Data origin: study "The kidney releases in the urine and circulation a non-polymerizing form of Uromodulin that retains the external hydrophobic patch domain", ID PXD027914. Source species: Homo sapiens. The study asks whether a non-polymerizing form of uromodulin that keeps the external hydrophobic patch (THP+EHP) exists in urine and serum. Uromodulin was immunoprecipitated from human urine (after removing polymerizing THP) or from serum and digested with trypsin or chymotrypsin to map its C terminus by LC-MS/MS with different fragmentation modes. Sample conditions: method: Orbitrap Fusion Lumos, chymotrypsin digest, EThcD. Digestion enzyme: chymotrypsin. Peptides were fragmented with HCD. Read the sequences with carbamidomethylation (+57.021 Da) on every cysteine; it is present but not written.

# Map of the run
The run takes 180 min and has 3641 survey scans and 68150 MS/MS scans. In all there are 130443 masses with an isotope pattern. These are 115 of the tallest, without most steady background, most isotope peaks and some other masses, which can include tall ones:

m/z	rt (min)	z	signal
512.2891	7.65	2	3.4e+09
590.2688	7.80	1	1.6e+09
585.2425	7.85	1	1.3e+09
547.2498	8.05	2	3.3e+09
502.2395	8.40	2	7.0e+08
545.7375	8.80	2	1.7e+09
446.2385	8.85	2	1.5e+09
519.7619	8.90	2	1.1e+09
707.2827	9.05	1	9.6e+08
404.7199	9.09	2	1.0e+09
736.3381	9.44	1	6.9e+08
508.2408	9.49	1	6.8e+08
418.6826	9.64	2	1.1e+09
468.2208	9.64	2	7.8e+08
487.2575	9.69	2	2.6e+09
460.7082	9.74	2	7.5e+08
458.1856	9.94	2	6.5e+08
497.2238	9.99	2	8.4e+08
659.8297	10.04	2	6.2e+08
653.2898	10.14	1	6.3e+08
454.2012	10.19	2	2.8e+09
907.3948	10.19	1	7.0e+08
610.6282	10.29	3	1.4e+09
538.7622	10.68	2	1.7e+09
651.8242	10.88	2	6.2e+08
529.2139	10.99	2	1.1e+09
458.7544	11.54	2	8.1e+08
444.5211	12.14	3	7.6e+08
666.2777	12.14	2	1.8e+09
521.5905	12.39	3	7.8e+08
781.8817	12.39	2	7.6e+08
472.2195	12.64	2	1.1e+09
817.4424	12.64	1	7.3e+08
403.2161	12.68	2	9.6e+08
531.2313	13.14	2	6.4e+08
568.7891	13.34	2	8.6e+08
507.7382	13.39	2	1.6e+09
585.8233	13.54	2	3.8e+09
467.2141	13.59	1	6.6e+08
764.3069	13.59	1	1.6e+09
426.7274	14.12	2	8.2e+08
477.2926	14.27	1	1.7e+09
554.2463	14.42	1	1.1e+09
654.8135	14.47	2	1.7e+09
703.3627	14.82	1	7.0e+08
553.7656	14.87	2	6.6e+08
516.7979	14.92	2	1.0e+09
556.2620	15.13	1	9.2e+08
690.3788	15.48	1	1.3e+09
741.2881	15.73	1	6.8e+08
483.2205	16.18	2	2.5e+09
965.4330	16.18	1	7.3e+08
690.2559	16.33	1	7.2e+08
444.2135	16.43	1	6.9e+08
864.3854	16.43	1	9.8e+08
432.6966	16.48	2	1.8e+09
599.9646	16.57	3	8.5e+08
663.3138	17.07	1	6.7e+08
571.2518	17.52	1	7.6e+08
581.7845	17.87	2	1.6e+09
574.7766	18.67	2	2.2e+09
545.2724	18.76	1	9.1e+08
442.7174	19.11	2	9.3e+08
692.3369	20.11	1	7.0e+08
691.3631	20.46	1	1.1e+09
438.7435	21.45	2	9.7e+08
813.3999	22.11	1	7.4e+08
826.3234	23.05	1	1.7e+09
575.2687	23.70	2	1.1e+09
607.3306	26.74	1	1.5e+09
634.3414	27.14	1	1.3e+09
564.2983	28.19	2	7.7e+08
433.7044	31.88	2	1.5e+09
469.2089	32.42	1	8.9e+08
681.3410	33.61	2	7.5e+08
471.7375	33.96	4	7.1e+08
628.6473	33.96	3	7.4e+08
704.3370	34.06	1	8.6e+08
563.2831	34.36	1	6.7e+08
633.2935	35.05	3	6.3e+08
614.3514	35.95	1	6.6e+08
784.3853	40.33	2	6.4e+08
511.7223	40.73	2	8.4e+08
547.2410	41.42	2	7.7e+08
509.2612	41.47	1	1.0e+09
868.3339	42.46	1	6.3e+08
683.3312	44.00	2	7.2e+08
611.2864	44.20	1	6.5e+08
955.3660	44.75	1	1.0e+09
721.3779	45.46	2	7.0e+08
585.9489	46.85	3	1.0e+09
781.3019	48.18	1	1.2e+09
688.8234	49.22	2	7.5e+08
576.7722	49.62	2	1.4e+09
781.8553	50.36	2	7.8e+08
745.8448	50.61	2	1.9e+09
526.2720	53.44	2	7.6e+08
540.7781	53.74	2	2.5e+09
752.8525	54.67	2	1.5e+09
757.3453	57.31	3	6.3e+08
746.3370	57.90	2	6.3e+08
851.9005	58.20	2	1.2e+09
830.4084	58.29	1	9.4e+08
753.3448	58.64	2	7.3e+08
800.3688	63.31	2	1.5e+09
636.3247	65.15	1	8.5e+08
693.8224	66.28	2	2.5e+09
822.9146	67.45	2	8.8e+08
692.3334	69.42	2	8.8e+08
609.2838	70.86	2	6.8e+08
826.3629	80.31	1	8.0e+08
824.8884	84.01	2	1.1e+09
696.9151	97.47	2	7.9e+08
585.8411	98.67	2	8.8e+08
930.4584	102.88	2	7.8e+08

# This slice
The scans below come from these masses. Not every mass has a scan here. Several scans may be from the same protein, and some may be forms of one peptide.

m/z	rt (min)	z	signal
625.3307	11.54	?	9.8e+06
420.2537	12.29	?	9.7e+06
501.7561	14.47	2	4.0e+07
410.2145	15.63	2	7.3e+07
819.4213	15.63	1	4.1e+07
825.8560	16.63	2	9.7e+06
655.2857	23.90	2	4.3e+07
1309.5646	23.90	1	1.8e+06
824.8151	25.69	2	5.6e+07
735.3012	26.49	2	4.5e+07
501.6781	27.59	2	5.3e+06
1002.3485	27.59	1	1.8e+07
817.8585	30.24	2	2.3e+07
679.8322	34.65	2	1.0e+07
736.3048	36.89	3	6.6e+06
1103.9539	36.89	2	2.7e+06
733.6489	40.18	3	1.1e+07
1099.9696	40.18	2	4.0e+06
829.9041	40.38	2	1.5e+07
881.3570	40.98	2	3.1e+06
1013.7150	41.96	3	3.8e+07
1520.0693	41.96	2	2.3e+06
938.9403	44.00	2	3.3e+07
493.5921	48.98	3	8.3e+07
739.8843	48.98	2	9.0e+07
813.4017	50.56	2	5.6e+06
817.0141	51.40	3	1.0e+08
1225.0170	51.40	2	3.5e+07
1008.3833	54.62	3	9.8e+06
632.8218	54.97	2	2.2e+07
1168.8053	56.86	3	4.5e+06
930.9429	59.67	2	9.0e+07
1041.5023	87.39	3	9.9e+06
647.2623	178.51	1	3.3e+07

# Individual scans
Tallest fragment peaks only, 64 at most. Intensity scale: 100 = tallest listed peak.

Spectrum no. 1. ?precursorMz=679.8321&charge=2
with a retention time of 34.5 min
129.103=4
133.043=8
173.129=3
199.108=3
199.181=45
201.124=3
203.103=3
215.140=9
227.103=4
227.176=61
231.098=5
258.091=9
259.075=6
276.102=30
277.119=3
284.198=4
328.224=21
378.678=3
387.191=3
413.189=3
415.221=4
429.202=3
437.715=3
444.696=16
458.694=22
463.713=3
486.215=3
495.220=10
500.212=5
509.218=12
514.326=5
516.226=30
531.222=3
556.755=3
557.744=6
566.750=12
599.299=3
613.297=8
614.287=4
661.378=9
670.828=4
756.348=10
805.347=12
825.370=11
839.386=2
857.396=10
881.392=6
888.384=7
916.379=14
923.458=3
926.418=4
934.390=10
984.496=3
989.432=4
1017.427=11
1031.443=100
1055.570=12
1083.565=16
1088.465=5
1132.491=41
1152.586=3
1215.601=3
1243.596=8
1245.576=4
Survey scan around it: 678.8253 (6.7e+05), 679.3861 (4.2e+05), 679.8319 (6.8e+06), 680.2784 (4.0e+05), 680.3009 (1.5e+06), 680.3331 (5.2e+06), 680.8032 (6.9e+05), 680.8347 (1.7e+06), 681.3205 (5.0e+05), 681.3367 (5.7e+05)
Possible sequences:
* ILTPENRCVCP [very strong]
Source protein: EGF-containing fibulin-like extracellular matrix protein 1 (EFEMP1, Q12805)
Fragment ions:
mz,ion
133.043,imm(C(cam))
199.108,internal TP
199.181,a2
215.140,internal LT
227.103,internal PE
227.176,b2
258.091,y2-H2O
276.102,y2
328.224,b3
458.694,y7-H2O^2+
516.226,y8^2+
557.744,y9-H2O^2+
566.750,y9^2+
613.297,b10-H2O^2+
614.287,y10-H2O^2+
670.828,parent-H2O^2+
756.348,internal PENRCV
805.347,y6
916.379,y7-H2O
934.390,y7
984.496,b8
1031.443,y8
1055.570,a9
1083.565,b9
1132.491,y9
1215.601,a10
1243.596,b10
1245.576,y10

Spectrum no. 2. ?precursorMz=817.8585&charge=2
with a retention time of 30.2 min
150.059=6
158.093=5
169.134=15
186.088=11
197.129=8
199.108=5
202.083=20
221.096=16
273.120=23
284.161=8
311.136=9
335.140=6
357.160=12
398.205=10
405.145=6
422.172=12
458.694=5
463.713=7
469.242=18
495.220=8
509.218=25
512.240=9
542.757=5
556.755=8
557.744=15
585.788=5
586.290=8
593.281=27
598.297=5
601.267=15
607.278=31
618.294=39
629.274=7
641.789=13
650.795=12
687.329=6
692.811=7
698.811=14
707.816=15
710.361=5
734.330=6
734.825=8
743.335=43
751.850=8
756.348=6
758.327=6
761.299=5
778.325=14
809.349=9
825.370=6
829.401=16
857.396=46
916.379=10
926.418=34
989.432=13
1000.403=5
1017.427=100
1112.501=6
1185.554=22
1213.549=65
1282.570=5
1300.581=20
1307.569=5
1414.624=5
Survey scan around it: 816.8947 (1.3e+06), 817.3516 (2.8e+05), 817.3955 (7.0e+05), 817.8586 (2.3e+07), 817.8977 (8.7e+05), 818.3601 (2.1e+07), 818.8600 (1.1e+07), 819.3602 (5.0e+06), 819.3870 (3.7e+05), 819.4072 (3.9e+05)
Possible sequences:
* TPENRCVCPVSNAM [very strong]
Source protein: EGF-containing fibulin-like extracellular matrix protein 1 (EFEMP1, Q12805)
Fragment ions:
mz,ion
150.059,y1
158.093,internal NA-CO
169.134,internal PV-CO
186.088,internal NA
197.129,internal PV
199.108,b2
202.083,internal SN
221.096,y2
273.120,internal SNA
284.161,internal PVS
335.140,y3
357.160,internal VCP
398.205,internal PVSN
405.145,y4-NH3
422.172,y4
469.242,internal PVSNA
509.218,b8^2+
557.744,b9^2+
598.297,b5
601.267,y6-NH3
607.278,b10^2+
618.294,y6
641.789,b11-H2O^2+
650.795,b11^2+
698.811,b12-H2O^2+
707.816,b12^2+
734.330,b13-H2O^2+
734.825,b13-NH3^2+
743.335,b13^2+
756.348,internal PENRCV
758.327,b6
761.299,y7-NH3
778.325,y7
809.349,parent-NH3^2+
829.401,a7
857.396,b7
989.432,a8
1000.403,b8-NH3
1017.427,b8
1185.554,a10
1213.549,b10
1282.570,b11-H2O
1300.581,b11
1307.569,y11
1414.624,b12

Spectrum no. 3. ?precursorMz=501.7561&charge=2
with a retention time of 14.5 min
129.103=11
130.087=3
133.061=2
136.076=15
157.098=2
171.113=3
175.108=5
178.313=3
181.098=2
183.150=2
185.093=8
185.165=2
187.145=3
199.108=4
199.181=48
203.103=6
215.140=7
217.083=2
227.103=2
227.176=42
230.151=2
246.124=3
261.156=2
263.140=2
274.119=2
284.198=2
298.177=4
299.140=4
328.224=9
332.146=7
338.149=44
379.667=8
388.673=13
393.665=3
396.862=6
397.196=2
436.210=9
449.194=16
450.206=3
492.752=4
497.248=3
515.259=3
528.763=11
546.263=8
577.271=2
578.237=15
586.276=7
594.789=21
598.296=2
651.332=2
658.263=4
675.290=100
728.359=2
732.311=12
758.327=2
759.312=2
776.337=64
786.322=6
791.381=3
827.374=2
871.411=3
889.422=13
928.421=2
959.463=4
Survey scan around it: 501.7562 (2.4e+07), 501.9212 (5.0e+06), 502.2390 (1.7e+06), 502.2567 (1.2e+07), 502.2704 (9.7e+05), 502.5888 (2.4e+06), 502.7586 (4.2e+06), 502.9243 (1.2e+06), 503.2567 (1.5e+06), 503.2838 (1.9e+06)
Compared with scan 1, the neutral mass is about 356.15 Da lighter. Shared peaks include scan 1's b2 and b3. Shifted by that mass, divided by the ion's charge: scan 1's y6 to 449.194 (y3 here), y7 to 578.237 (y4 here), y8 to 675.290 (y5 here), y8^2+ to 338.149 (y5^2+ here), y9 to 776.337 (y6 here).
Possible sequences:
* ILTPENRC [very strong]
Source protein: EGF-containing fibulin-like extracellular matrix protein 1 (EFEMP1, Q12805)
Fragment ions:
mz,ion
171.113,internal TP-CO
181.098,internal TP-H2O
187.145,internal LT-CO
199.108,internal TP
199.181,a2
215.140,internal LT
227.103,internal PE
227.176,b2
328.224,b3
338.149,y5^2+
379.667,y6-H2O^2+
388.673,y6^2+
436.210,y7-H2O^2+
449.194,y3
492.752,parent-H2O^2+
497.248,internal PENR
578.237,y4
651.332,b6-NH3
658.263,y5-NH3
675.290,y5
758.327,y6-H2O
759.312,y6-NH3
776.337,y6
871.411,y7-H2O
889.422,y7

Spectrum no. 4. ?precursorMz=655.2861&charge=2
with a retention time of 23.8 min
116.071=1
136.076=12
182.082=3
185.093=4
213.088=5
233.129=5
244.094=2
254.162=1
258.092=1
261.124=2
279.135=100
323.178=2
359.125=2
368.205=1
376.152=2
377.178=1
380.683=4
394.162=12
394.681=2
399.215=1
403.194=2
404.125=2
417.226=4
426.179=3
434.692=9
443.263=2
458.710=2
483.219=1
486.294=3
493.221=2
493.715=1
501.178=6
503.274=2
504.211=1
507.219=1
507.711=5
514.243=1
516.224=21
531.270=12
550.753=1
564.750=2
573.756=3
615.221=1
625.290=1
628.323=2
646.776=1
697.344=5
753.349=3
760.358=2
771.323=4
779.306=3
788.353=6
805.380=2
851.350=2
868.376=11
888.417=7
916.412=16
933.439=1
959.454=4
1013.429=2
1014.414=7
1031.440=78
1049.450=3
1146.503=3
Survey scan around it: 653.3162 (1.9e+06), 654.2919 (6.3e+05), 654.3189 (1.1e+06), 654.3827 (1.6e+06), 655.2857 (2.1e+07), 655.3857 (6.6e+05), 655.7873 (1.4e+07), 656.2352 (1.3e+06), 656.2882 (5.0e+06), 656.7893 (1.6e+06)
Possible sequences:
* YPRNPCQDPY [very strong]
Source protein: EGF-containing fibulin-like extracellular matrix protein 1 (EFEMP1, Q12805)
Fragment ions:
mz,ion
136.076,imm(Y)
182.082,y1
185.093,internal DP-CO
213.088,internal DP
233.129,a2
244.094,internal QD
254.162,internal PR
258.092,internal PC
261.124,b2
279.135,y2
368.205,internal PRN
376.152,y3-H2O
394.162,y3
394.681,b6^2+
399.215,b3-H2O
404.125,internal CQD
417.226,b3
458.710,b7^2+
501.178,internal PCQD
503.274,a4
504.211,y4-H2O
507.219,b8-H2O^2+
507.711,b8-NH3^2+
514.243,b4-NH3
516.224,b8^2+
531.270,b4
564.750,b9^2+
573.756,y9^2+
625.290,internal PRNPC
628.323,b5
646.776,parent-NH3^2+
753.349,internal PRNPCQ
760.358,a6
771.323,b6-NH3
779.306,y6
788.353,b6
888.417,a7
916.412,b7
1013.429,b8-H2O
1014.414,b8-NH3
1031.440,b8
1049.450,y8
1146.503,y9

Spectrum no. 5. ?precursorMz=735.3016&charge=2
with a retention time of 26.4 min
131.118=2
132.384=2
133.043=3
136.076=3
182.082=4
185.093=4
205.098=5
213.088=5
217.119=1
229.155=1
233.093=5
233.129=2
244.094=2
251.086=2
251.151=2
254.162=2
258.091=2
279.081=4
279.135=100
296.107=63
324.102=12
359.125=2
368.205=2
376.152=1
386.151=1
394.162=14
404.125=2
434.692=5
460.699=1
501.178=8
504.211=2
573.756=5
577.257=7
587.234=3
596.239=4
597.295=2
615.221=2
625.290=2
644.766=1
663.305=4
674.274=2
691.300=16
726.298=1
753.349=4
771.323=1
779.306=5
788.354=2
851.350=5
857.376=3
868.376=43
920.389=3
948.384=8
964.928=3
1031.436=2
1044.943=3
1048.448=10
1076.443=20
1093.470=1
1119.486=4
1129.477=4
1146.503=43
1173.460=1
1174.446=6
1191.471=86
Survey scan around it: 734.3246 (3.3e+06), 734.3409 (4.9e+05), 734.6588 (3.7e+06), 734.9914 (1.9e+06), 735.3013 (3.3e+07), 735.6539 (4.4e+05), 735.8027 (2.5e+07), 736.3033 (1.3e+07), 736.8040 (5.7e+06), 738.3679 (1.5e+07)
Relative to scan 4, the neutral mass is about 160.03 Da heavier. Shared peaks include scan 4's y1, y2, y3, y6, y9 and y9^2+. Moved by the same mass: that scan's b3 to 577.257 (b4 here), b4 to 691.300 (b5 here), b5 to 788.354 (b6 here), b6 to 948.384 (b7 here), b7 to 1076.443 (b8 here).
Possible sequences:
* CYPRNPCQDPY [very strong]
Source protein: EGF-containing fibulin-like extracellular matrix protein 1 (EFEMP1, Q12805)
Fragment ions:
mz,ion
133.043,a1
136.076,imm(Y)
182.082,y1
185.093,internal DP-CO
213.088,internal DP
244.094,internal QD
254.162,internal PR
258.091,internal PC
279.135,y2
296.107,a2
324.102,b2
368.205,internal PRN
376.152,y3-H2O
386.151,internal PCQ
394.162,y3
404.125,internal CQD
501.178,internal PCQD
504.211,y4-H2O
573.756,y9^2+
577.257,b4
587.234,b9-H2O^2+
596.239,b9^2+
625.290,internal PRNPC
644.766,b10^2+
663.305,a5
674.274,b5-NH3
691.300,b5
726.298,parent-H2O^2+
753.349,internal PRNPCQ
771.323,b6-NH3
779.306,y6
788.354,b6
920.389,a7
948.384,b7
1031.436,y8-H2O
1048.448,a8
1076.443,b8
1129.477,y9-NH3
1146.503,y9
1173.460,b9-H2O
1174.446,b9-NH3
1191.471,b9

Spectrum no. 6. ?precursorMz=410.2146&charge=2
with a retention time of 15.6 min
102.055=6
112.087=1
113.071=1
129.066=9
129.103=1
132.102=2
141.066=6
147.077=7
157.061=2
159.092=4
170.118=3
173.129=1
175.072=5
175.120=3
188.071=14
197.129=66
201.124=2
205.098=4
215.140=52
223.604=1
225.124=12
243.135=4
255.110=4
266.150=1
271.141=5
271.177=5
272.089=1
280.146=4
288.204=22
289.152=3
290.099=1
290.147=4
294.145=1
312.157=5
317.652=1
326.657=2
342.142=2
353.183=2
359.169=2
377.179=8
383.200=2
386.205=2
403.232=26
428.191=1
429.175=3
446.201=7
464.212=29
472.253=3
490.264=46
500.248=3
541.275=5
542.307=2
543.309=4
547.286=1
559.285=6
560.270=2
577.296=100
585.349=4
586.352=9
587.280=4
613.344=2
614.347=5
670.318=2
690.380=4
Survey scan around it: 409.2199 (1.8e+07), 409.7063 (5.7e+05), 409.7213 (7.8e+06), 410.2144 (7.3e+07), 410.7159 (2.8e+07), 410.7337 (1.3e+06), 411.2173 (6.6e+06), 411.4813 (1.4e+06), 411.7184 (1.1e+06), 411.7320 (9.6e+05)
Possible sequences:
* ELSSDRL [very strong]
Source protein: EGF-containing fibulin-like extracellular matrix protein 1 (EFEMP1, Q12805)
Fragment ions:
mz,ion
102.055,a1
112.087,imm(R-NH3)
132.102,y1
147.077,internal SS-CO
157.061,internal SS-H2O
173.129,internal LS-CO
175.072,internal SS
201.124,internal LS
215.140,a2
225.124,b2-H2O
243.135,b2
271.177,y2-NH3
272.089,internal SSD-H2O
280.146,y5-H2O^2+
288.204,y2
289.152,y5^2+
290.099,internal SSD
312.157,b3-H2O
359.169,internal SDR
386.205,y3-NH3
403.232,y3
446.201,internal SSDR
472.253,y4-H2O
490.264,y4
559.285,y5-H2O
560.270,y5-NH3
577.296,y5
670.318,b6-H2O
690.380,y6

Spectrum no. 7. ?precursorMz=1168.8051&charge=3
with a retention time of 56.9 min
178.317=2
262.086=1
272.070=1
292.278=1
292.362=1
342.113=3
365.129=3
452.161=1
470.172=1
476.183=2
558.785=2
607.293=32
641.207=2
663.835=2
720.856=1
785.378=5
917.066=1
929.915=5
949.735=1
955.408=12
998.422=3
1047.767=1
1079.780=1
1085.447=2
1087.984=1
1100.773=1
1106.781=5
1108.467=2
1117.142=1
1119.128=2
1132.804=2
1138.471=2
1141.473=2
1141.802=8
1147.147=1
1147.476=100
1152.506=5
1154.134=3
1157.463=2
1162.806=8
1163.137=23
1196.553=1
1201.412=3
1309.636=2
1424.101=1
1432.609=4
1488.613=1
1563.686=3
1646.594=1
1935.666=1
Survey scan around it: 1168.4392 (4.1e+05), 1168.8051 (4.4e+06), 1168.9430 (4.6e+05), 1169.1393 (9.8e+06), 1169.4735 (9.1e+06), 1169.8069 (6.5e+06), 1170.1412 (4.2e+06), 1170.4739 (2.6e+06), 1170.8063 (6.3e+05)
Possible sequences:
* (-17.03)-QVVRSRTCQDINECETTNECREDEM(+15.99)CW [strong]
Source protein: EGF-containing fibulin-like extracellular matrix protein 1 (EFEMP1, Q12805)
Fragment ions:
mz,ion
365.129,y2
607.293,b10^2+
641.207,y4
663.835,b11^2+
720.856,b12^2+
785.378,b13^2+
929.915,b15^2+
1087.984,b18^2+
1147.476,parent-CH4SO^3+
1152.506,b19^2+
1162.806,parent-H2O^3+
1163.137,parent-NH3^3+
1196.553,b10-NH3
1201.412,y8
1309.636,b11-NH3
1424.101,b23-NH3^2+
1432.609,b23^2+
1488.613,b24-NH3^2+
1646.594,y12
1935.666,y14

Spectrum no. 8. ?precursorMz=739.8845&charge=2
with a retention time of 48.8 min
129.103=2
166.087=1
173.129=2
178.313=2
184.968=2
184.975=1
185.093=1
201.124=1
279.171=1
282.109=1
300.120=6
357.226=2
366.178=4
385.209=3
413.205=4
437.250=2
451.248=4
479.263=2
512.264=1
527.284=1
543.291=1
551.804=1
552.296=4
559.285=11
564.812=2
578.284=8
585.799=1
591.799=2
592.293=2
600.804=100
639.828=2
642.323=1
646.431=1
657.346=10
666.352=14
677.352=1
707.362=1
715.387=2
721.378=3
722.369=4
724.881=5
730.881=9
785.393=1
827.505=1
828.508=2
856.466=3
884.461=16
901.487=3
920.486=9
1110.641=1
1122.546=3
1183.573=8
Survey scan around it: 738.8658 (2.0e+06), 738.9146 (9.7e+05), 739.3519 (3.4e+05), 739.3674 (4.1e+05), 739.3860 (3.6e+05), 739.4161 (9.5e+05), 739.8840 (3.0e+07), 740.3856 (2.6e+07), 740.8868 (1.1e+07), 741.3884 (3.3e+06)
Possible sequences:
* SIRSDRSVPSDIF [very strong]
Source protein: EGF-containing fibulin-like extracellular matrix protein 1 (EFEMP1, Q12805)
Fragment ions:
mz,ion
166.087,y1
173.129,a2
185.093,internal PS
201.124,b2
279.171,y2
282.109,internal PSD-H2O
300.120,internal PSD
357.226,b3
413.205,internal PSDI
451.248,b8^2+
543.291,b10^2+
559.285,b5
578.284,y5
591.799,b11-H2O^2+
592.293,b11-NH3^2+
600.804,b11^2+
639.828,y11^2+
657.346,b12^2+
677.352,y6
715.387,b6
730.881,parent-H2O^2+
785.393,b7-NH3
884.461,b8-NH3
901.487,b8
920.486,y8
1122.546,y10
1183.573,b11-NH3

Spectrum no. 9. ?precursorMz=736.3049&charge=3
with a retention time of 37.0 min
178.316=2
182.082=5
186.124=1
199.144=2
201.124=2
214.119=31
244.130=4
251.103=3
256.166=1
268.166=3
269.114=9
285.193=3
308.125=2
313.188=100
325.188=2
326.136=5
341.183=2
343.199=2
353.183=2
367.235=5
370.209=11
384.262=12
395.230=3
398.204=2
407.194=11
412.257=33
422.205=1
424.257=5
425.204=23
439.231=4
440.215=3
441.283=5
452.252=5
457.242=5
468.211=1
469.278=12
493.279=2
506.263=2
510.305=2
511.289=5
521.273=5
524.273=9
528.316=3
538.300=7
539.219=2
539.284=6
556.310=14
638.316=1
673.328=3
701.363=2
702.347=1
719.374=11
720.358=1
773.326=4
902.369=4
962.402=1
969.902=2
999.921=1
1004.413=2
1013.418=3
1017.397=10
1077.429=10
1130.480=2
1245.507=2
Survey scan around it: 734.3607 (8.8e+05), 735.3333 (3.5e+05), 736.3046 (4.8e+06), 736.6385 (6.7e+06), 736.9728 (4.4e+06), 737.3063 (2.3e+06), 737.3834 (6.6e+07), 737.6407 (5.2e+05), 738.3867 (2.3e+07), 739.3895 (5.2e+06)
Possible sequences:
* SSDRLNCEDIDECRTSSY [strong]
Source protein: EGF-containing fibulin-like extracellular matrix protein 1 (EFEMP1, Q12805)
Fragment ions:
mz,ion
182.082,y1
251.103,y2-H2O
269.114,y2
539.219,b9^2+
673.328,b6
773.326,y6
902.369,y7
962.402,b8
969.902,b16^2+
1004.413,b17-H2O^2+
1013.418,b17^2+
1017.397,y8
1077.429,b9
1130.480,y9
1245.507,y10

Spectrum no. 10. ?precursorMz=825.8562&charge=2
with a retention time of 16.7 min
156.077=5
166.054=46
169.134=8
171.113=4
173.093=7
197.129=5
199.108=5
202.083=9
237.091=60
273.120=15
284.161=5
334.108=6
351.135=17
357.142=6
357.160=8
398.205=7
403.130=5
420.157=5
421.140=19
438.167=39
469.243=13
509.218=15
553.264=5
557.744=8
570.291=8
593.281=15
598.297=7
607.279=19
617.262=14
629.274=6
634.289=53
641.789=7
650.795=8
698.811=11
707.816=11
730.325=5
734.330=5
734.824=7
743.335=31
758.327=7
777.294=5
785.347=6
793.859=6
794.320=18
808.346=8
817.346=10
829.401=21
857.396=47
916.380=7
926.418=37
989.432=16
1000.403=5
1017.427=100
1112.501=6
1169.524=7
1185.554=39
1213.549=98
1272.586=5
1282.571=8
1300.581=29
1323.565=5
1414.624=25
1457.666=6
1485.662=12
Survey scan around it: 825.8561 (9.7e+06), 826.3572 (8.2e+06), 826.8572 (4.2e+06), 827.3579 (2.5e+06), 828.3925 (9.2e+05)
Compared with scan 2, the neutral mass is about 16.00 Da heavier. Shared peaks include that scan's b9^2+, b10, b10^2+, b11, b11^2+, b12, b12^2+ and b13^2+. Moved by the same mass: that scan's y1 to 166.054, y2 to 237.091, y3 to 351.135, y4 to 438.167, y6 to 634.289.
Possible sequences:
* TPENRCVCPVSNAM(+15.99) [very strong]
Source protein: EGF-containing fibulin-like extracellular matrix protein 1 (EFEMP1, Q12805)
Fragment ions:
mz,ion
166.054,y1
169.134,internal PV-CO
171.113,a2
173.093,y2-CH4SO
197.129,internal PV
199.108,b2
202.083,internal SN
237.091,y2
273.120,internal SNA
284.161,internal PVS
334.108,y3-NH3
351.135,y3
357.160,internal VCP
398.205,internal PVSN
420.157,y4-H2O
421.140,y4-NH3
438.167,y4
469.243,internal PVSNA
509.218,b8^2+
557.744,b9^2+
570.291,y6-CH4SO
598.297,b5
607.279,b10^2+
617.262,y6-NH3
634.289,y6
641.789,b11-H2O^2+
650.795,b11^2+
698.811,b12-H2O^2+
707.816,b12^2+
730.325,y7-CH4SO
734.330,b13-H2O^2+
734.824,b13-NH3^2+
743.335,b13^2+
758.327,b6
777.294,y7-NH3
793.859,parent-CH4SO^2+
794.320,y7
817.346,parent-NH3^2+
829.401,a7
857.396,b7
989.432,a8
1000.403,b8-NH3
1017.427,b8
1185.554,a10
1213.549,b10
1272.586,a11
1282.571,b11-H2O
1300.581,b11
1323.565,y11
1414.624,b12
1457.666,a13
1485.662,b13

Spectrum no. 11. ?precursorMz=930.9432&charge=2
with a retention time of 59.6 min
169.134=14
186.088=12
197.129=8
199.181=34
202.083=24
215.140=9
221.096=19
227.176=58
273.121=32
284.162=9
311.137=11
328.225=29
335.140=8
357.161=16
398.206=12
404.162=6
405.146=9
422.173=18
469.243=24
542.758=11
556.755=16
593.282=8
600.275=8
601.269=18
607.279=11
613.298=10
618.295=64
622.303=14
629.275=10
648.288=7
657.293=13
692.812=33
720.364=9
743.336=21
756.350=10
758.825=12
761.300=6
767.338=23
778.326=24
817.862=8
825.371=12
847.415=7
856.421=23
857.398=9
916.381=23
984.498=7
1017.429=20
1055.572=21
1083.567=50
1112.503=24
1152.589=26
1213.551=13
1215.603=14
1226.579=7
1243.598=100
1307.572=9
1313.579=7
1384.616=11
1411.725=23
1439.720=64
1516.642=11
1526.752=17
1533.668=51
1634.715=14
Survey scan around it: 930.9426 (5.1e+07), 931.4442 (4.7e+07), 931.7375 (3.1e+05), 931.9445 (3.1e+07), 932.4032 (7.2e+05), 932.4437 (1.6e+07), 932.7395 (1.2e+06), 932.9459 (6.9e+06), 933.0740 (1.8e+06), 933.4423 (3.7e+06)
Relative to scan 2, the neutral mass is about 226.17 Da heavier. Shared peaks include that scan's y2, y3, y4, y6, y7 and y11. Moved by the same mass, divided by the ion's charge: that scan's b6 to 984.498 (b8 here), b7 to 1083.567 (b9 here), b8 to 1243.598 (b10 here), b8^2+ to 622.303 (b10^2+ here), b10 to 1439.720 (b12 here).
Possible sequences:
* ILTPENRCVCPVSNAM [very strong]
Source protein: EGF-containing fibulin-like extracellular matrix protein 1 (EFEMP1, Q12805)
Fragment ions:
mz,ion
169.134,internal PV-CO
186.088,internal NA
197.129,internal PV
199.181,a2
202.083,internal SN
215.140,internal LT
221.096,y2
227.176,b2
273.121,internal SNA
284.162,internal PVS
328.225,b3
335.140,y3
357.161,internal VCP
398.206,internal PVSN
404.162,y4-H2O
405.146,y4-NH3
422.173,y4
469.243,internal PVSNA
601.269,y6-NH3
613.298,b10-H2O^2+
618.295,y6
622.303,b10^2+
720.364,b12^2+
756.350,internal PENRCV
758.825,y13-NH3^2+
761.300,y7-NH3
767.338,y13^2+
778.326,y7
817.862,y14^2+
847.415,b15-H2O^2+
856.421,b15^2+
984.498,b8
1055.572,a9
1083.567,b9
1215.603,a10
1226.579,b10-NH3
1243.598,b10
1307.572,y11
1411.725,a12
1439.720,b12
1516.642,y13-NH3
1526.752,b13
1533.668,y13
1634.715,y14

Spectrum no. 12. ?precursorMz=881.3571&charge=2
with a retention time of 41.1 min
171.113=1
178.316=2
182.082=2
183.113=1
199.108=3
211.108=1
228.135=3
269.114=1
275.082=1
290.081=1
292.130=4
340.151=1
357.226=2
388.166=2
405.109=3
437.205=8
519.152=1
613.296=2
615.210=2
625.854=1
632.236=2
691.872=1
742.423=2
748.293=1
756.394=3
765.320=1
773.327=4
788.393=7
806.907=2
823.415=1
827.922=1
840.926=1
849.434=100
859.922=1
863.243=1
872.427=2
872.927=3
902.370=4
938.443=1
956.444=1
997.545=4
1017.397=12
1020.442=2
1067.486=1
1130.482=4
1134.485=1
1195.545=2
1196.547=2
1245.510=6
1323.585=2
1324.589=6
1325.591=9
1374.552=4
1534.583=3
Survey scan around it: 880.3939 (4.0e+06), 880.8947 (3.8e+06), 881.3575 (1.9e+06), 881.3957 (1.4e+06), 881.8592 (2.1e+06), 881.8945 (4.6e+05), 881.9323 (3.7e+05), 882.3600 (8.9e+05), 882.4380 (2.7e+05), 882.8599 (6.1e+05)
Relative to scan 9, the neutral mass is about 445.19 Da lighter. Shared peaks include that scan's y1, y2, y6, y7, y8, y9 and y10. Shifted by that mass: scan 9's b6 to 228.135 (b2 here), b9 to 632.236 (b5 here).
Possible sequences:
* LNCEDIDECRTSSY [very strong]
Source protein: EGF-containing fibulin-like extracellular matrix protein 1 (EFEMP1, Q12805)
Fragment ions:
mz,ion
182.082,y1
211.108,b2-NH3
228.135,b2
269.114,y2
388.166,b3
405.109,internal CED
519.152,internal NCED
613.296,y5
615.210,b5-NH3
632.236,b5
773.327,y6
902.370,y7
1017.397,y8
1130.482,y9
1245.510,y10
1374.552,y11
1534.583,y12

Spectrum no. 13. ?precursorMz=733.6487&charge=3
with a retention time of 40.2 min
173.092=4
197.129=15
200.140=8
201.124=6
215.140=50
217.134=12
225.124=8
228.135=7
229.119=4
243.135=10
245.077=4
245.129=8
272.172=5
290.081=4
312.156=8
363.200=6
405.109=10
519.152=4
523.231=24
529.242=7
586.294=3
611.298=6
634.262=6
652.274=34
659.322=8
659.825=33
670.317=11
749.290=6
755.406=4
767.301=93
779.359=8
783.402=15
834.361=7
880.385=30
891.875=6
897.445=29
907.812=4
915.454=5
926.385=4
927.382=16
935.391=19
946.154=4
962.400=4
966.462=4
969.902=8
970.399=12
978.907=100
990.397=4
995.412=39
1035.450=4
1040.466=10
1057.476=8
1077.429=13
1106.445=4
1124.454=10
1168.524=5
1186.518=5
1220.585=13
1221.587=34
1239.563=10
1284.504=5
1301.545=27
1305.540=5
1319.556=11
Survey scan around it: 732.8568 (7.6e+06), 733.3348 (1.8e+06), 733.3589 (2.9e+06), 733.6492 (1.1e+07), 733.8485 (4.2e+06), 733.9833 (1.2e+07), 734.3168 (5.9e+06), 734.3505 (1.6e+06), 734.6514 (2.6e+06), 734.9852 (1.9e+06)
Possible sequences:
* ELSSDRLNCEDIDECRTS [very strong]
Source protein: EGF-containing fibulin-like extracellular matrix protein 1 (EFEMP1, Q12805)
Fragment ions:
mz,ion
200.140,internal LN-CO
201.124,internal LS
215.140,a2
225.124,b2-H2O
228.135,internal LN
229.119,internal DI
243.135,b2
245.077,internal ED
290.081,internal CE
312.156,b3-H2O
363.200,y3
405.109,internal CED
519.152,internal NCED
523.231,y4
529.242,b9-H2O^2+
634.262,y5-H2O
652.274,y5
670.317,b6-H2O
749.290,y6-H2O
767.301,y6
783.402,b7-H2O
834.361,y13^2+
880.385,y7
891.875,y14^2+
897.445,b8-H2O
915.454,b8
926.385,y15-H2O^2+
935.391,y15^2+
969.902,y16-H2O^2+
970.399,y16-NH3^2+
978.907,y16^2+
995.412,y8
1035.450,y17^2+
1057.476,b9-H2O
1106.445,y9-H2O
1124.454,y9
1186.518,b10-H2O
1301.545,b11-H2O
1319.556,b11

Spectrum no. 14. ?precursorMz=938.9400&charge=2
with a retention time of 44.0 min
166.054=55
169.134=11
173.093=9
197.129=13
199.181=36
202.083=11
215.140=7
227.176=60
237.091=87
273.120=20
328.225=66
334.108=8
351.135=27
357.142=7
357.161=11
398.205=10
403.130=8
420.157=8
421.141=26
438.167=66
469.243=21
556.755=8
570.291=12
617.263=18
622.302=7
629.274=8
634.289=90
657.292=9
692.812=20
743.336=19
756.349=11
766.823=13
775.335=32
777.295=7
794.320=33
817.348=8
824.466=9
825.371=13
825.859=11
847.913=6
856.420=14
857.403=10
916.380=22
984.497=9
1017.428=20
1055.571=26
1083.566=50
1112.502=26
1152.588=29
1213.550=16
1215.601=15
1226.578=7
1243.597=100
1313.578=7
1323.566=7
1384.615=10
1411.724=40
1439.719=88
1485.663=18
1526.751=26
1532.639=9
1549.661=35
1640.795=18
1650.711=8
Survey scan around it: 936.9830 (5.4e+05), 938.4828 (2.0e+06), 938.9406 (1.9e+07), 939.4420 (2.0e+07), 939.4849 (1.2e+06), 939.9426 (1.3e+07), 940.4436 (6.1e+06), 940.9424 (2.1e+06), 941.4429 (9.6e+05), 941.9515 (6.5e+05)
Compared with scan 11, the neutral mass is about 15.99 Da heavier. The peaks in common include scan 11's b3, b8, b9, b10, b10^2+, b12, b13 and b15^2+. Moved by the same mass: that scan's y2 to 237.091, y3 to 351.135, y4 to 438.167, y6 to 634.289, y7 to 794.320.
Possible sequences:
* ILTPENRCVCPVSNAM(+15.99) [very strong]
Source protein: EGF-containing fibulin-like extracellular matrix protein 1 (EFEMP1, Q12805)
Fragment ions:
mz,ion
166.054,y1
169.134,internal PV-CO
173.093,y2-CH4SO
197.129,internal PV
199.181,a2
202.083,internal SN
215.140,internal LT
227.176,b2
237.091,y2
273.120,internal SNA
328.225,b3
334.108,y3-NH3
351.135,y3
357.161,internal VCP
398.205,internal PVSN
420.157,y4-H2O
421.141,y4-NH3
438.167,y4
469.243,internal PVSNA
570.291,y6-CH4SO
617.263,y6-NH3
622.302,b10^2+
634.289,y6
743.336,y13-CH4SO^2+
756.349,internal PENRCV
766.823,y13-NH3^2+
775.335,y13^2+
777.295,y7-NH3
794.320,y7
817.348,y14-NH3^2+
824.466,b7
825.859,y14^2+
847.913,b15-NH3^2+
856.420,b15^2+
984.497,b8
1055.571,a9
1083.566,b9
1215.601,a10
1226.578,b10-NH3
1243.597,b10
1323.566,y11
1411.724,a12
1439.719,b12
1485.663,y13-CH4SO
1526.751,b13
1532.639,y13-NH3
1549.661,y13
1640.795,b14
1650.711,y14

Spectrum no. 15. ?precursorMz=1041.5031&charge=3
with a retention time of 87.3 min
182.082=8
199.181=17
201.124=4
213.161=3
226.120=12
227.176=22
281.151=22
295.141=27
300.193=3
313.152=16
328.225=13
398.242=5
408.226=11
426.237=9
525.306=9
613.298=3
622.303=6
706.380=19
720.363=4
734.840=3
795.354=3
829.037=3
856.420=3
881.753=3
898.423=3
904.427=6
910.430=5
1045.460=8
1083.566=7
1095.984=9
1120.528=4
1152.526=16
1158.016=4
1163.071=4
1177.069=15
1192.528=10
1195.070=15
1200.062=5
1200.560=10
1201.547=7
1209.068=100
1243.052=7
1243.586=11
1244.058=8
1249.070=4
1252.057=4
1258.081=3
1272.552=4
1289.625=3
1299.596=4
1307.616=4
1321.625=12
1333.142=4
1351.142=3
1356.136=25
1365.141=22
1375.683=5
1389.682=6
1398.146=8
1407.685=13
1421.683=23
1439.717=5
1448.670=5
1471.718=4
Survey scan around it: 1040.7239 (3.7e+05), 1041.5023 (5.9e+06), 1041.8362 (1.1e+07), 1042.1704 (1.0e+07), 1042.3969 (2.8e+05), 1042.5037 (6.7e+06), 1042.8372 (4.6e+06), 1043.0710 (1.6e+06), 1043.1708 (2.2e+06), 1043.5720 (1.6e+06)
Compared with scan 14, the neutral mass is about 1245.62 Da heavier. Shared peaks include that scan's b2, b3, b9, b10^2+, b12 and b15^2+. Moved by the same mass, divided by the ion's charge: scan 14's y13^2+ to 1398.146 (y23^2+ here), y14^2+ to 1448.670 (y24^2+ here).
Possible sequences:
* ILTPENRCVCPVSNAM(+15.99)CRELPQSIVY [strong]
Source protein: EGF-containing fibulin-like extracellular matrix protein 1 (EFEMP1, Q12805)
Fragment ions:
mz,ion
182.082,y1
199.181,a2
201.124,internal SI
213.161,internal IV
226.120,internal PQ
227.176,b2
281.151,y2
295.141,internal PQS-H2O
300.193,internal SIV
313.152,internal PQS
328.225,b3
426.237,internal LPQS
525.306,internal PQSIV
613.298,b10-H2O^2+
622.303,b10^2+
706.380,y6
720.363,b12^2+
856.420,b15^2+
1083.566,b9
1152.526,b19^2+
1200.062,b20-H2O^2+
1200.560,b20-NH3^2+
1209.068,b20^2+
1321.625,b22^2+
1356.136,b23-H2O^2+
1365.141,b23^2+
1398.146,y23^2+
1421.683,b24^2+
1439.717,b12
1448.670,y24^2+

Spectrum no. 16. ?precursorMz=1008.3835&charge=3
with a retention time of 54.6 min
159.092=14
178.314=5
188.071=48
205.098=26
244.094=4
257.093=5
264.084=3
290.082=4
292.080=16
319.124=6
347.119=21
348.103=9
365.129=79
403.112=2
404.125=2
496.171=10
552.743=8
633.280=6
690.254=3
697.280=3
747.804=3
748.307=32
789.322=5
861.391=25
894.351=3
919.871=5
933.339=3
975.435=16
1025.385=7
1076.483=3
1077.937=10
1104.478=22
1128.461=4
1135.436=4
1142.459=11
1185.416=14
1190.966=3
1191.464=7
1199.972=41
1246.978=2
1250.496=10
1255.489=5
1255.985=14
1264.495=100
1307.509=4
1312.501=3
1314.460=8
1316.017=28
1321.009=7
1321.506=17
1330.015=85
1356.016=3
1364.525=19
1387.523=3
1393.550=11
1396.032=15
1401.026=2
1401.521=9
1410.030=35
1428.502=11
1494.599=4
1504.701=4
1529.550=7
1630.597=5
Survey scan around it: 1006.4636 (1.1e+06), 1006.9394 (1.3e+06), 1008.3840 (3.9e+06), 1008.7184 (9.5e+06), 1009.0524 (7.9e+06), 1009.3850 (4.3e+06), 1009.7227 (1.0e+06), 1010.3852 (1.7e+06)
Possible sequences:
* SRTCQDINECETTNECREDEMCW [very strong]
Source protein: EGF-containing fibulin-like extracellular matrix protein 1 (EFEMP1, Q12805)
Fragment ions:
mz,ion
159.092,imm(W)
205.098,y1
244.094,internal QD
264.084,internal MC-CO
290.082,internal EC
292.080,internal MC
347.119,y2-H2O
365.129,y2
404.125,internal CQD
496.171,y3
552.743,b9^2+
633.280,b5
697.280,b11^2+
747.804,b12^2+
748.307,b6
789.322,b13-H2O^2+
861.391,b7
919.871,b15^2+
975.435,b8
1025.385,y7
1076.483,a9
1077.937,b17^2+
1104.478,b9
1142.459,b18^2+
1185.416,y8
1190.966,b19-H2O^2+
1191.464,b19-NH3^2+
1199.972,b19^2+
1255.489,b20-H2O^2+
1255.985,b20-NH3^2+
1314.460,y9
1321.009,b21-H2O^2+
1321.506,b21-NH3^2+
1330.015,b21^2+
1393.550,b11
1401.026,b22-H2O^2+
1401.521,b22-NH3^2+
1410.030,b22^2+
1428.502,y10
1494.599,b12
1529.550,y11
1630.597,y12

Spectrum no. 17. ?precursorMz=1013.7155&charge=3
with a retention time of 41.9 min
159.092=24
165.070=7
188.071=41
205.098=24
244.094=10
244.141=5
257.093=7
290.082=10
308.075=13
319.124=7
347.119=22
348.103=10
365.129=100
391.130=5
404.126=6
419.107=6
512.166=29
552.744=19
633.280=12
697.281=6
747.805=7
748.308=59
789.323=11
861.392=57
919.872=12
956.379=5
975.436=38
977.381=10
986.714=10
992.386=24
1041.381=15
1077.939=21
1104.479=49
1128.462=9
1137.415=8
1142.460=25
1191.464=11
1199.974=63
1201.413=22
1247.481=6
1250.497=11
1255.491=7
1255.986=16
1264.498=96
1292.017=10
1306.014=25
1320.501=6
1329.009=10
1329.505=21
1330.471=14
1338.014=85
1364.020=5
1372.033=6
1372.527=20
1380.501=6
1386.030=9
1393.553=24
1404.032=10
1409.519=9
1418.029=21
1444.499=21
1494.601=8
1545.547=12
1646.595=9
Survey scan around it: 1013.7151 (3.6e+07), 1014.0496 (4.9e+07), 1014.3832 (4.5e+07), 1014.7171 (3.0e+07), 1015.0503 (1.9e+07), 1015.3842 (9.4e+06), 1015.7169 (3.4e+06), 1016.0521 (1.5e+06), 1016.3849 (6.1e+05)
Against scan 16, this peptide measures about 16.00 Da heavier. Recurring here: that scan's b12, b12^2+, b15^2+, b17^2+, b18^2+, b19^2+, y1 and y2. Moved by the same mass, divided by the ion's charge: scan 16's b21^2+ to 1338.014, b22^2+ to 1418.029, y3 to 512.166, y7 to 1041.381, y8 to 1201.413.
Possible sequences:
* SRTCQDINECETTNECREDEM(+15.99)CW [very strong]
Source protein: EGF-containing fibulin-like extracellular matrix protein 1 (EFEMP1, Q12805)
Fragment ions:
mz,ion
159.092,imm(W)
205.098,y1
244.094,internal QD
244.141,b2
290.082,internal EC
308.075,internal M(+15.99)C
347.119,y2-H2O
365.129,y2
391.130,internal CET
404.126,internal CQD
512.166,y3
552.744,b9^2+
633.280,b5
697.281,b11^2+
747.805,b12^2+
748.308,b6
789.323,b13-H2O^2+
861.392,b7
919.872,b15^2+
975.436,b8
977.381,y7-CH4SO
992.386,parent-CH4SO^3+
1041.381,y7
1077.939,b17^2+
1104.479,b9
1137.415,y17-H2O^2+
1142.460,b18^2+
1191.464,b19-NH3^2+
1199.974,b19^2+
1201.413,y8
1247.481,b10-NH3
1255.491,b20-H2O^2+
1255.986,b20-NH3^2+
1329.009,b21-H2O^2+
1329.505,b21-NH3^2+
1338.014,b21^2+
1380.501,y10-CH4SO
1393.553,b11
1409.519,b22-NH3^2+
1418.029,b22^2+
1444.499,y10
1494.601,b12
1545.547,y11
1646.595,y12

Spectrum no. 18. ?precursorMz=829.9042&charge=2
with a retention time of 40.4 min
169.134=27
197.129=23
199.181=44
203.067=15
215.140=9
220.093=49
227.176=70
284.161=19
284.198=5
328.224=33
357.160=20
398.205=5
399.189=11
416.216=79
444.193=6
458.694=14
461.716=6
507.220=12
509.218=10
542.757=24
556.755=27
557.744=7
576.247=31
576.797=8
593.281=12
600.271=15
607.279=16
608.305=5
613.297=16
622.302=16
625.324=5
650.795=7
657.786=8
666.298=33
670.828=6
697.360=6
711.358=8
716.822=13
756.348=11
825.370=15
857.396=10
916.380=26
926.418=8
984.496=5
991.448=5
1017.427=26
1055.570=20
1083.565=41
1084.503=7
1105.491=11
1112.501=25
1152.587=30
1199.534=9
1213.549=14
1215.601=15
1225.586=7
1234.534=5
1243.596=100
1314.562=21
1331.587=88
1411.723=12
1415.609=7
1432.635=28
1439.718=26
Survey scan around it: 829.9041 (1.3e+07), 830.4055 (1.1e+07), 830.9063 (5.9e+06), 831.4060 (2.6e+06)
Relative to scan 11, the neutral mass is about 202.08 Da lighter. Recurring here: that scan's b2, b3, b8, b9, b10, b10^2+ and b12. Moved by the same mass: that scan's y4 to 220.093 (y2 here), y6 to 416.216 (y4 here), y7 to 576.247 (y5 here), y11 to 1105.491 (y9 here), y13 to 1331.587 (y11 here).
Possible sequences:
* ILTPENRCVCPVSN [very strong]
Source protein: EGF-containing fibulin-like extracellular matrix protein 1 (EFEMP1, Q12805)
Fragment ions:
mz,ion
169.134,internal PV-CO
197.129,internal PV
199.181,a2
203.067,y2-NH3
215.140,internal LT
220.093,y2
227.176,b2
284.161,internal PVS
328.224,b3
357.160,internal VCP
398.205,y4-H2O
399.189,y4-NH3
416.216,y4
444.193,internal CPVS
576.247,y5
613.297,b10-H2O^2+
622.302,b10^2+
657.786,y11-NH3^2+
666.298,y11^2+
670.828,b11^2+
711.358,b12-H2O^2+
716.822,y12^2+
756.348,internal PENRCV
984.496,b8
991.448,y8
1055.570,a9
1083.565,b9
1105.491,y9
1215.601,a10
1225.586,b10-H2O
1234.534,y10
1243.596,b10
1314.562,y11-NH3
1331.587,y11
1411.723,a12
1415.609,y12-NH3
1432.635,y12
1439.718,b12

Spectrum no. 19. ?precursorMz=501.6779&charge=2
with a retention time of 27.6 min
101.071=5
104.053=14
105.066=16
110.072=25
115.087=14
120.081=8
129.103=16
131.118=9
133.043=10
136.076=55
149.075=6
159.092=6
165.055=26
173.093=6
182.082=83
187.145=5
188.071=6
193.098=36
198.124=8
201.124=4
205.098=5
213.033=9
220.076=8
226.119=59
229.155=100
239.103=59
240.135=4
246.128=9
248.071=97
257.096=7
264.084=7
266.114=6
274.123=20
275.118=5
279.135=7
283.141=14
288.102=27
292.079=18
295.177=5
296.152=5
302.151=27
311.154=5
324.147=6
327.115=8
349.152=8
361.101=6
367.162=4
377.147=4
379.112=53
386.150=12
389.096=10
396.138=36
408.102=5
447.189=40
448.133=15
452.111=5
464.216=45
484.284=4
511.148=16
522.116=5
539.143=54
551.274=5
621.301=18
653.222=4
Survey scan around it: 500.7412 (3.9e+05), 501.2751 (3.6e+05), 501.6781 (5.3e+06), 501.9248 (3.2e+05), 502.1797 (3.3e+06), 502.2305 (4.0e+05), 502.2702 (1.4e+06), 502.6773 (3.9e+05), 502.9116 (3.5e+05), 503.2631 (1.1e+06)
Possible sequences:
* SCMCPQGY [very strong]
Source protein: EGF-containing fibulin-like extracellular matrix protein 1 (EFEMP1, Q12805)
Fragment ions:
mz,ion
101.071,imm(Q)
104.053,imm(M)
133.043,imm(C(cam))
136.076,imm(Y)
182.082,y1
198.124,internal PQ-CO
220.076,a2
226.119,internal PQ
239.103,y2
248.071,b2
264.084,internal CM-CO
283.141,internal PQG
292.079,internal CM
349.152,y3-H2O
361.101,b3-H2O
367.162,y3
379.112,b3
386.150,internal CPQ
447.189,y4-NH3
452.111,internal CMC
464.216,y4
511.148,a4
539.143,b4

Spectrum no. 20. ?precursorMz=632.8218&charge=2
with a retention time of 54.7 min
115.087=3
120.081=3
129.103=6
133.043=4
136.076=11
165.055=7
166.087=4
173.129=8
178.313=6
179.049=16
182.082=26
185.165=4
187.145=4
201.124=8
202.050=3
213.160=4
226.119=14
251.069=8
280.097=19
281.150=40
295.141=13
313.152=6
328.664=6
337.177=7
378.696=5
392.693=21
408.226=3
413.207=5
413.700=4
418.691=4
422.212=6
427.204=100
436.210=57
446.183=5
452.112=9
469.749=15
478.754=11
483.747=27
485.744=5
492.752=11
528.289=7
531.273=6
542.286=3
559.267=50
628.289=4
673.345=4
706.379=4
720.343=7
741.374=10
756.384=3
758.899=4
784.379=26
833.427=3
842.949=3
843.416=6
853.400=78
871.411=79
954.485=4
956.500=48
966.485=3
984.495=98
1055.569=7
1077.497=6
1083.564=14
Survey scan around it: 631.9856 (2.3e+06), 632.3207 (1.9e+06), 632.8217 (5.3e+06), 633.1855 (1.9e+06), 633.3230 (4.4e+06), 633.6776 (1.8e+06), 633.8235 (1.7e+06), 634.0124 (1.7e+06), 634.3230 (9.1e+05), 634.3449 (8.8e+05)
Compared with scan 15, the neutral mass is about 1857.86 Da lighter. Shared peaks include scan 15's y1, y2 and y6. Moved by the same mass, divided by the ion's charge: that scan's b22^2+ to 392.693 (b6^2+ here), b23^2+ to 436.210 (b7^2+ here), b24^2+ to 492.752 (b8^2+ here).
Possible sequences:
* CRELPQSIVY [very strong]
Source protein: EGF-containing fibulin-like extracellular matrix protein 1 (EFEMP1, Q12805)
Fragment ions:
mz,ion
133.043,a1
136.076,imm(Y)
173.129,internal SI-CO
182.082,y1
185.165,internal IV-CO
201.124,internal SI
213.160,internal IV
226.119,internal PQ
281.150,y2
295.141,internal PQS-H2O
313.152,internal PQS
328.664,b5^2+
392.693,b6^2+
427.204,b7-H2O^2+
436.210,b7^2+
446.183,b3
483.747,b8-H2O^2+
492.752,b8^2+
531.273,a4
542.286,b9^2+
559.267,b4
706.379,y6
756.384,a6
784.379,b6
843.416,a7
853.400,b7-H2O
871.411,b7
956.500,a8
966.485,b8-H2O
984.495,b8
1055.569,a9
1083.564,b9

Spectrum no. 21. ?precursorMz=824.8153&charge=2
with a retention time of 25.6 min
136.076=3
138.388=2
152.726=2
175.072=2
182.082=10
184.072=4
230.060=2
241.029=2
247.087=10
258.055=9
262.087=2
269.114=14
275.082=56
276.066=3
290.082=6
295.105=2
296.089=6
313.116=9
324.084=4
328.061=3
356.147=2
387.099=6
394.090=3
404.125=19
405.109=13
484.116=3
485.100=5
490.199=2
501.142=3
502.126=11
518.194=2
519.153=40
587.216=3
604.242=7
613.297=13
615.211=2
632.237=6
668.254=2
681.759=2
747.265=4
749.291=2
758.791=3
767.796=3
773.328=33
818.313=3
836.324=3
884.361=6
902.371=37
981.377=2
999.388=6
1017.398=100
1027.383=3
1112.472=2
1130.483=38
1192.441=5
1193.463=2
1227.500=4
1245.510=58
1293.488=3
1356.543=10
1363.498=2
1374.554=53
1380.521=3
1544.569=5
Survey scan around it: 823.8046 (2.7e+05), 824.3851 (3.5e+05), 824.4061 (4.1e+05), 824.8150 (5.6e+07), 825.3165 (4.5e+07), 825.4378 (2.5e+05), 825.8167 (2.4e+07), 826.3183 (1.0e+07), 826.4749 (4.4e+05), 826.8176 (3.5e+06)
Compared with scan 12, this peptide measures about 113.08 Da lighter. Shared peaks include scan 12's y2, y5, y6, y7, y8, y9, y10 and y11. Moved by the same mass: scan 12's b3 to 275.082 (b2 here), b5 to 519.153 (b4 here).
Possible sequences:
* NCEDIDECRTSSY [very strong]
Source protein: EGF-containing fibulin-like extracellular matrix protein 1 (EFEMP1, Q12805)
Fragment ions:
mz,ion
136.076,imm(Y)
175.072,internal SS
182.082,y1
247.087,a2
258.055,b2-NH3
262.087,internal CE-CO
269.114,y2
275.082,b2
290.082,internal CE
356.147,y3
387.099,b3-NH3
404.125,b3
405.109,internal CED
501.142,b4-H2O
502.126,b4-NH3
518.194,internal CEDI
519.153,b4
604.242,a5
613.297,y5
615.211,b5-NH3
632.237,b5
681.759,b11-H2O^2+
747.265,b6
758.791,y12-H2O^2+
767.796,y12^2+
773.328,y6
884.361,y7-H2O
902.371,y7
999.388,y8-H2O
1017.398,y8
1112.472,y9-H2O
1130.483,y9
1192.441,b9
1227.500,y10-H2O
1245.510,y10
1293.488,b10
1356.543,y11-H2O
1363.498,b11-NH3
1374.554,y11
1380.521,b11

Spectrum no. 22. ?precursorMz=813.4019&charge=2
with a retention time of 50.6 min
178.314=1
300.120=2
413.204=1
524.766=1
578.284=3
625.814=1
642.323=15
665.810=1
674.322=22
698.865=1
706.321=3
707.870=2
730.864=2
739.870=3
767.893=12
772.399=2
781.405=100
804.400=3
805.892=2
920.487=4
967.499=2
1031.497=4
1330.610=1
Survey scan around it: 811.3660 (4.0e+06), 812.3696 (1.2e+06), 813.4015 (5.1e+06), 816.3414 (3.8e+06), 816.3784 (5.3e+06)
Against scan 8, this peptide measures about 147.03 Da heavier. Shared peaks include that scan's y5 and y8. Shifted by that mass, divided by the ion's charge: that scan's b5 to 706.321 (b6 here), b8^2+ to 524.766 (b9^2+ here), b11^2+ to 674.322 (b12^2+ here), b12^2+ to 730.864 (b13^2+ here).
Possible sequences:
* M(+15.99)SIRSDRSVPSDIF [strong]
Source protein: EGF-containing fibulin-like extracellular matrix protein 1 (EFEMP1, Q12805)
Fragment ions:
mz,ion
300.120,internal PSD
413.204,internal PSDI
524.766,b9^2+
578.284,y5
642.323,b6-CH4SO
665.810,b12-NH3^2+
674.322,b12^2+
706.321,b6
730.864,b13^2+
781.405,parent-CH4SO^2+
804.400,parent-H2O^2+
920.487,y8
1031.497,b9-NH3
1330.610,b12-NH3

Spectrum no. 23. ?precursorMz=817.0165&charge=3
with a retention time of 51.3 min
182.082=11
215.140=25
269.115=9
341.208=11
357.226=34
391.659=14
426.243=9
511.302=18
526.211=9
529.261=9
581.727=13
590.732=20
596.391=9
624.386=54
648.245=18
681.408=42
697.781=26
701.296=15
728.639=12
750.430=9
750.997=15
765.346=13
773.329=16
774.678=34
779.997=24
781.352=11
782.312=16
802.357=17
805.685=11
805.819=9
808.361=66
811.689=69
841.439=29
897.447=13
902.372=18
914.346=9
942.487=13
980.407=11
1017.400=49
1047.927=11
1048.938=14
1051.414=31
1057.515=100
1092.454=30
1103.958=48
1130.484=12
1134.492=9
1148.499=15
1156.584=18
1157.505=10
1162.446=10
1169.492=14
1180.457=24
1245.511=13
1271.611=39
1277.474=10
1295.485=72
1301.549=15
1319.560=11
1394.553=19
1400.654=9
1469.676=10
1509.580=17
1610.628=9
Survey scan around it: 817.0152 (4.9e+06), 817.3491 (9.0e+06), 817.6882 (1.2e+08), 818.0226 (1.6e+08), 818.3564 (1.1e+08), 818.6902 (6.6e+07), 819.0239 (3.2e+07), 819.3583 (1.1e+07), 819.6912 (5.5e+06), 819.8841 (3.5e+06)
Against scan 9, this peptide measures about 242.13 Da heavier. Shared peaks include that scan's y1, y2, y6, y7, y8, y9 and y10. Shifted by that mass, divided by the ion's charge: that scan's b9 to 1319.560 (b11 here), b17^2+ to 1134.492 (b19^2+ here).
Possible sequences:
* ELSSDRLNCEDIDECRTSSY [strong]
Source protein: EGF-containing fibulin-like extracellular matrix protein 1 (EFEMP1, Q12805)
Fragment ions:
mz,ion
182.082,y1
215.140,a2
269.115,y2
773.329,y6
897.447,b8-H2O
902.372,y7
1017.400,y8
1103.958,y18^2+
1130.484,y9
1134.492,b19^2+
1245.511,y10
1301.549,b11-H2O
1319.560,b11

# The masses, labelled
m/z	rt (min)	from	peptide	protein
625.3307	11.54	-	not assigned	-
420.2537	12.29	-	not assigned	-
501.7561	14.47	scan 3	ILTPENRC	EFEMP1
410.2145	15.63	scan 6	ELSSDRL	EFEMP1
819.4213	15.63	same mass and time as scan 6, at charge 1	ELSSDRL	EFEMP1
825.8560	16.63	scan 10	TPENRCVCPVSNAM(+15.99)	EFEMP1
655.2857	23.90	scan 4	YPRNPCQDPY	EFEMP1
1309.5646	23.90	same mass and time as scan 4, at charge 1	YPRNPCQDPY	EFEMP1
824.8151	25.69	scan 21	NCEDIDECRTSSY	EFEMP1
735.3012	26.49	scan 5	CYPRNPCQDPY	EFEMP1
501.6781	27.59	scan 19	SCMCPQGY	EFEMP1
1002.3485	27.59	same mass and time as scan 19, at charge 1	SCMCPQGY	EFEMP1
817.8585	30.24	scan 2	TPENRCVCPVSNAM	EFEMP1
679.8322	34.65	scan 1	ILTPENRCVCP	EFEMP1
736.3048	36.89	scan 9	SSDRLNCEDIDECRTSSY	EFEMP1
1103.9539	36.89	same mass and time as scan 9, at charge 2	SSDRLNCEDIDECRTSSY	EFEMP1
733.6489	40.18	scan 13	ELSSDRLNCEDIDECRTS	EFEMP1
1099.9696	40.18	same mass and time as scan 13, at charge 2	ELSSDRLNCEDIDECRTS	EFEMP1
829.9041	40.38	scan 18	ILTPENRCVCPVSN	EFEMP1
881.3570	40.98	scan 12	LNCEDIDECRTSSY	EFEMP1
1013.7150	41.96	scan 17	SRTCQDINECETTNECREDEM(+15.99)CW	EFEMP1
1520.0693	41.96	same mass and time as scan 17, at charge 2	SRTCQDINECETTNECREDEM(+15.99)CW	EFEMP1
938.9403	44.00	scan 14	ILTPENRCVCPVSNAM(+15.99)	EFEMP1
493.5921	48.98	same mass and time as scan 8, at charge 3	SIRSDRSVPSDIF	EFEMP1
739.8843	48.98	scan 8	SIRSDRSVPSDIF	EFEMP1
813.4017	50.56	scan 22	M(+15.99)SIRSDRSVPSDIF	EFEMP1
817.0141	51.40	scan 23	ELSSDRLNCEDIDECRTSSY	EFEMP1
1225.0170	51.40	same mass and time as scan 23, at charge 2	ELSSDRLNCEDIDECRTSSY	EFEMP1
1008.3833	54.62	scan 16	SRTCQDINECETTNECREDEMCW	EFEMP1
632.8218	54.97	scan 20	CRELPQSIVY	EFEMP1
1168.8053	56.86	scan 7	(-17.03)-QVVRSRTCQDINECETTNECREDEM(+15.99)CW	EFEMP1
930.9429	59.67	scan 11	ILTPENRCVCPVSNAM	EFEMP1
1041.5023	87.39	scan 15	ILTPENRCVCPVSNAM(+15.99)CRELPQSIVY	EFEMP1
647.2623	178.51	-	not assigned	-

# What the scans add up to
- Scans 1, 2, 3, 4, 5, 6, 7, 8, 9, 10, 11, 12, 13, 14, 15, 16, 17, 18, 19, 20, 21, 22 and 23: 20 peptides of EGF-containing fibulin-like extracellular matrix protein 1 (EFEMP1, Q12805). These scans cover residues 284-303, 317-351, 359-395 and 398-411 of its 493 residues.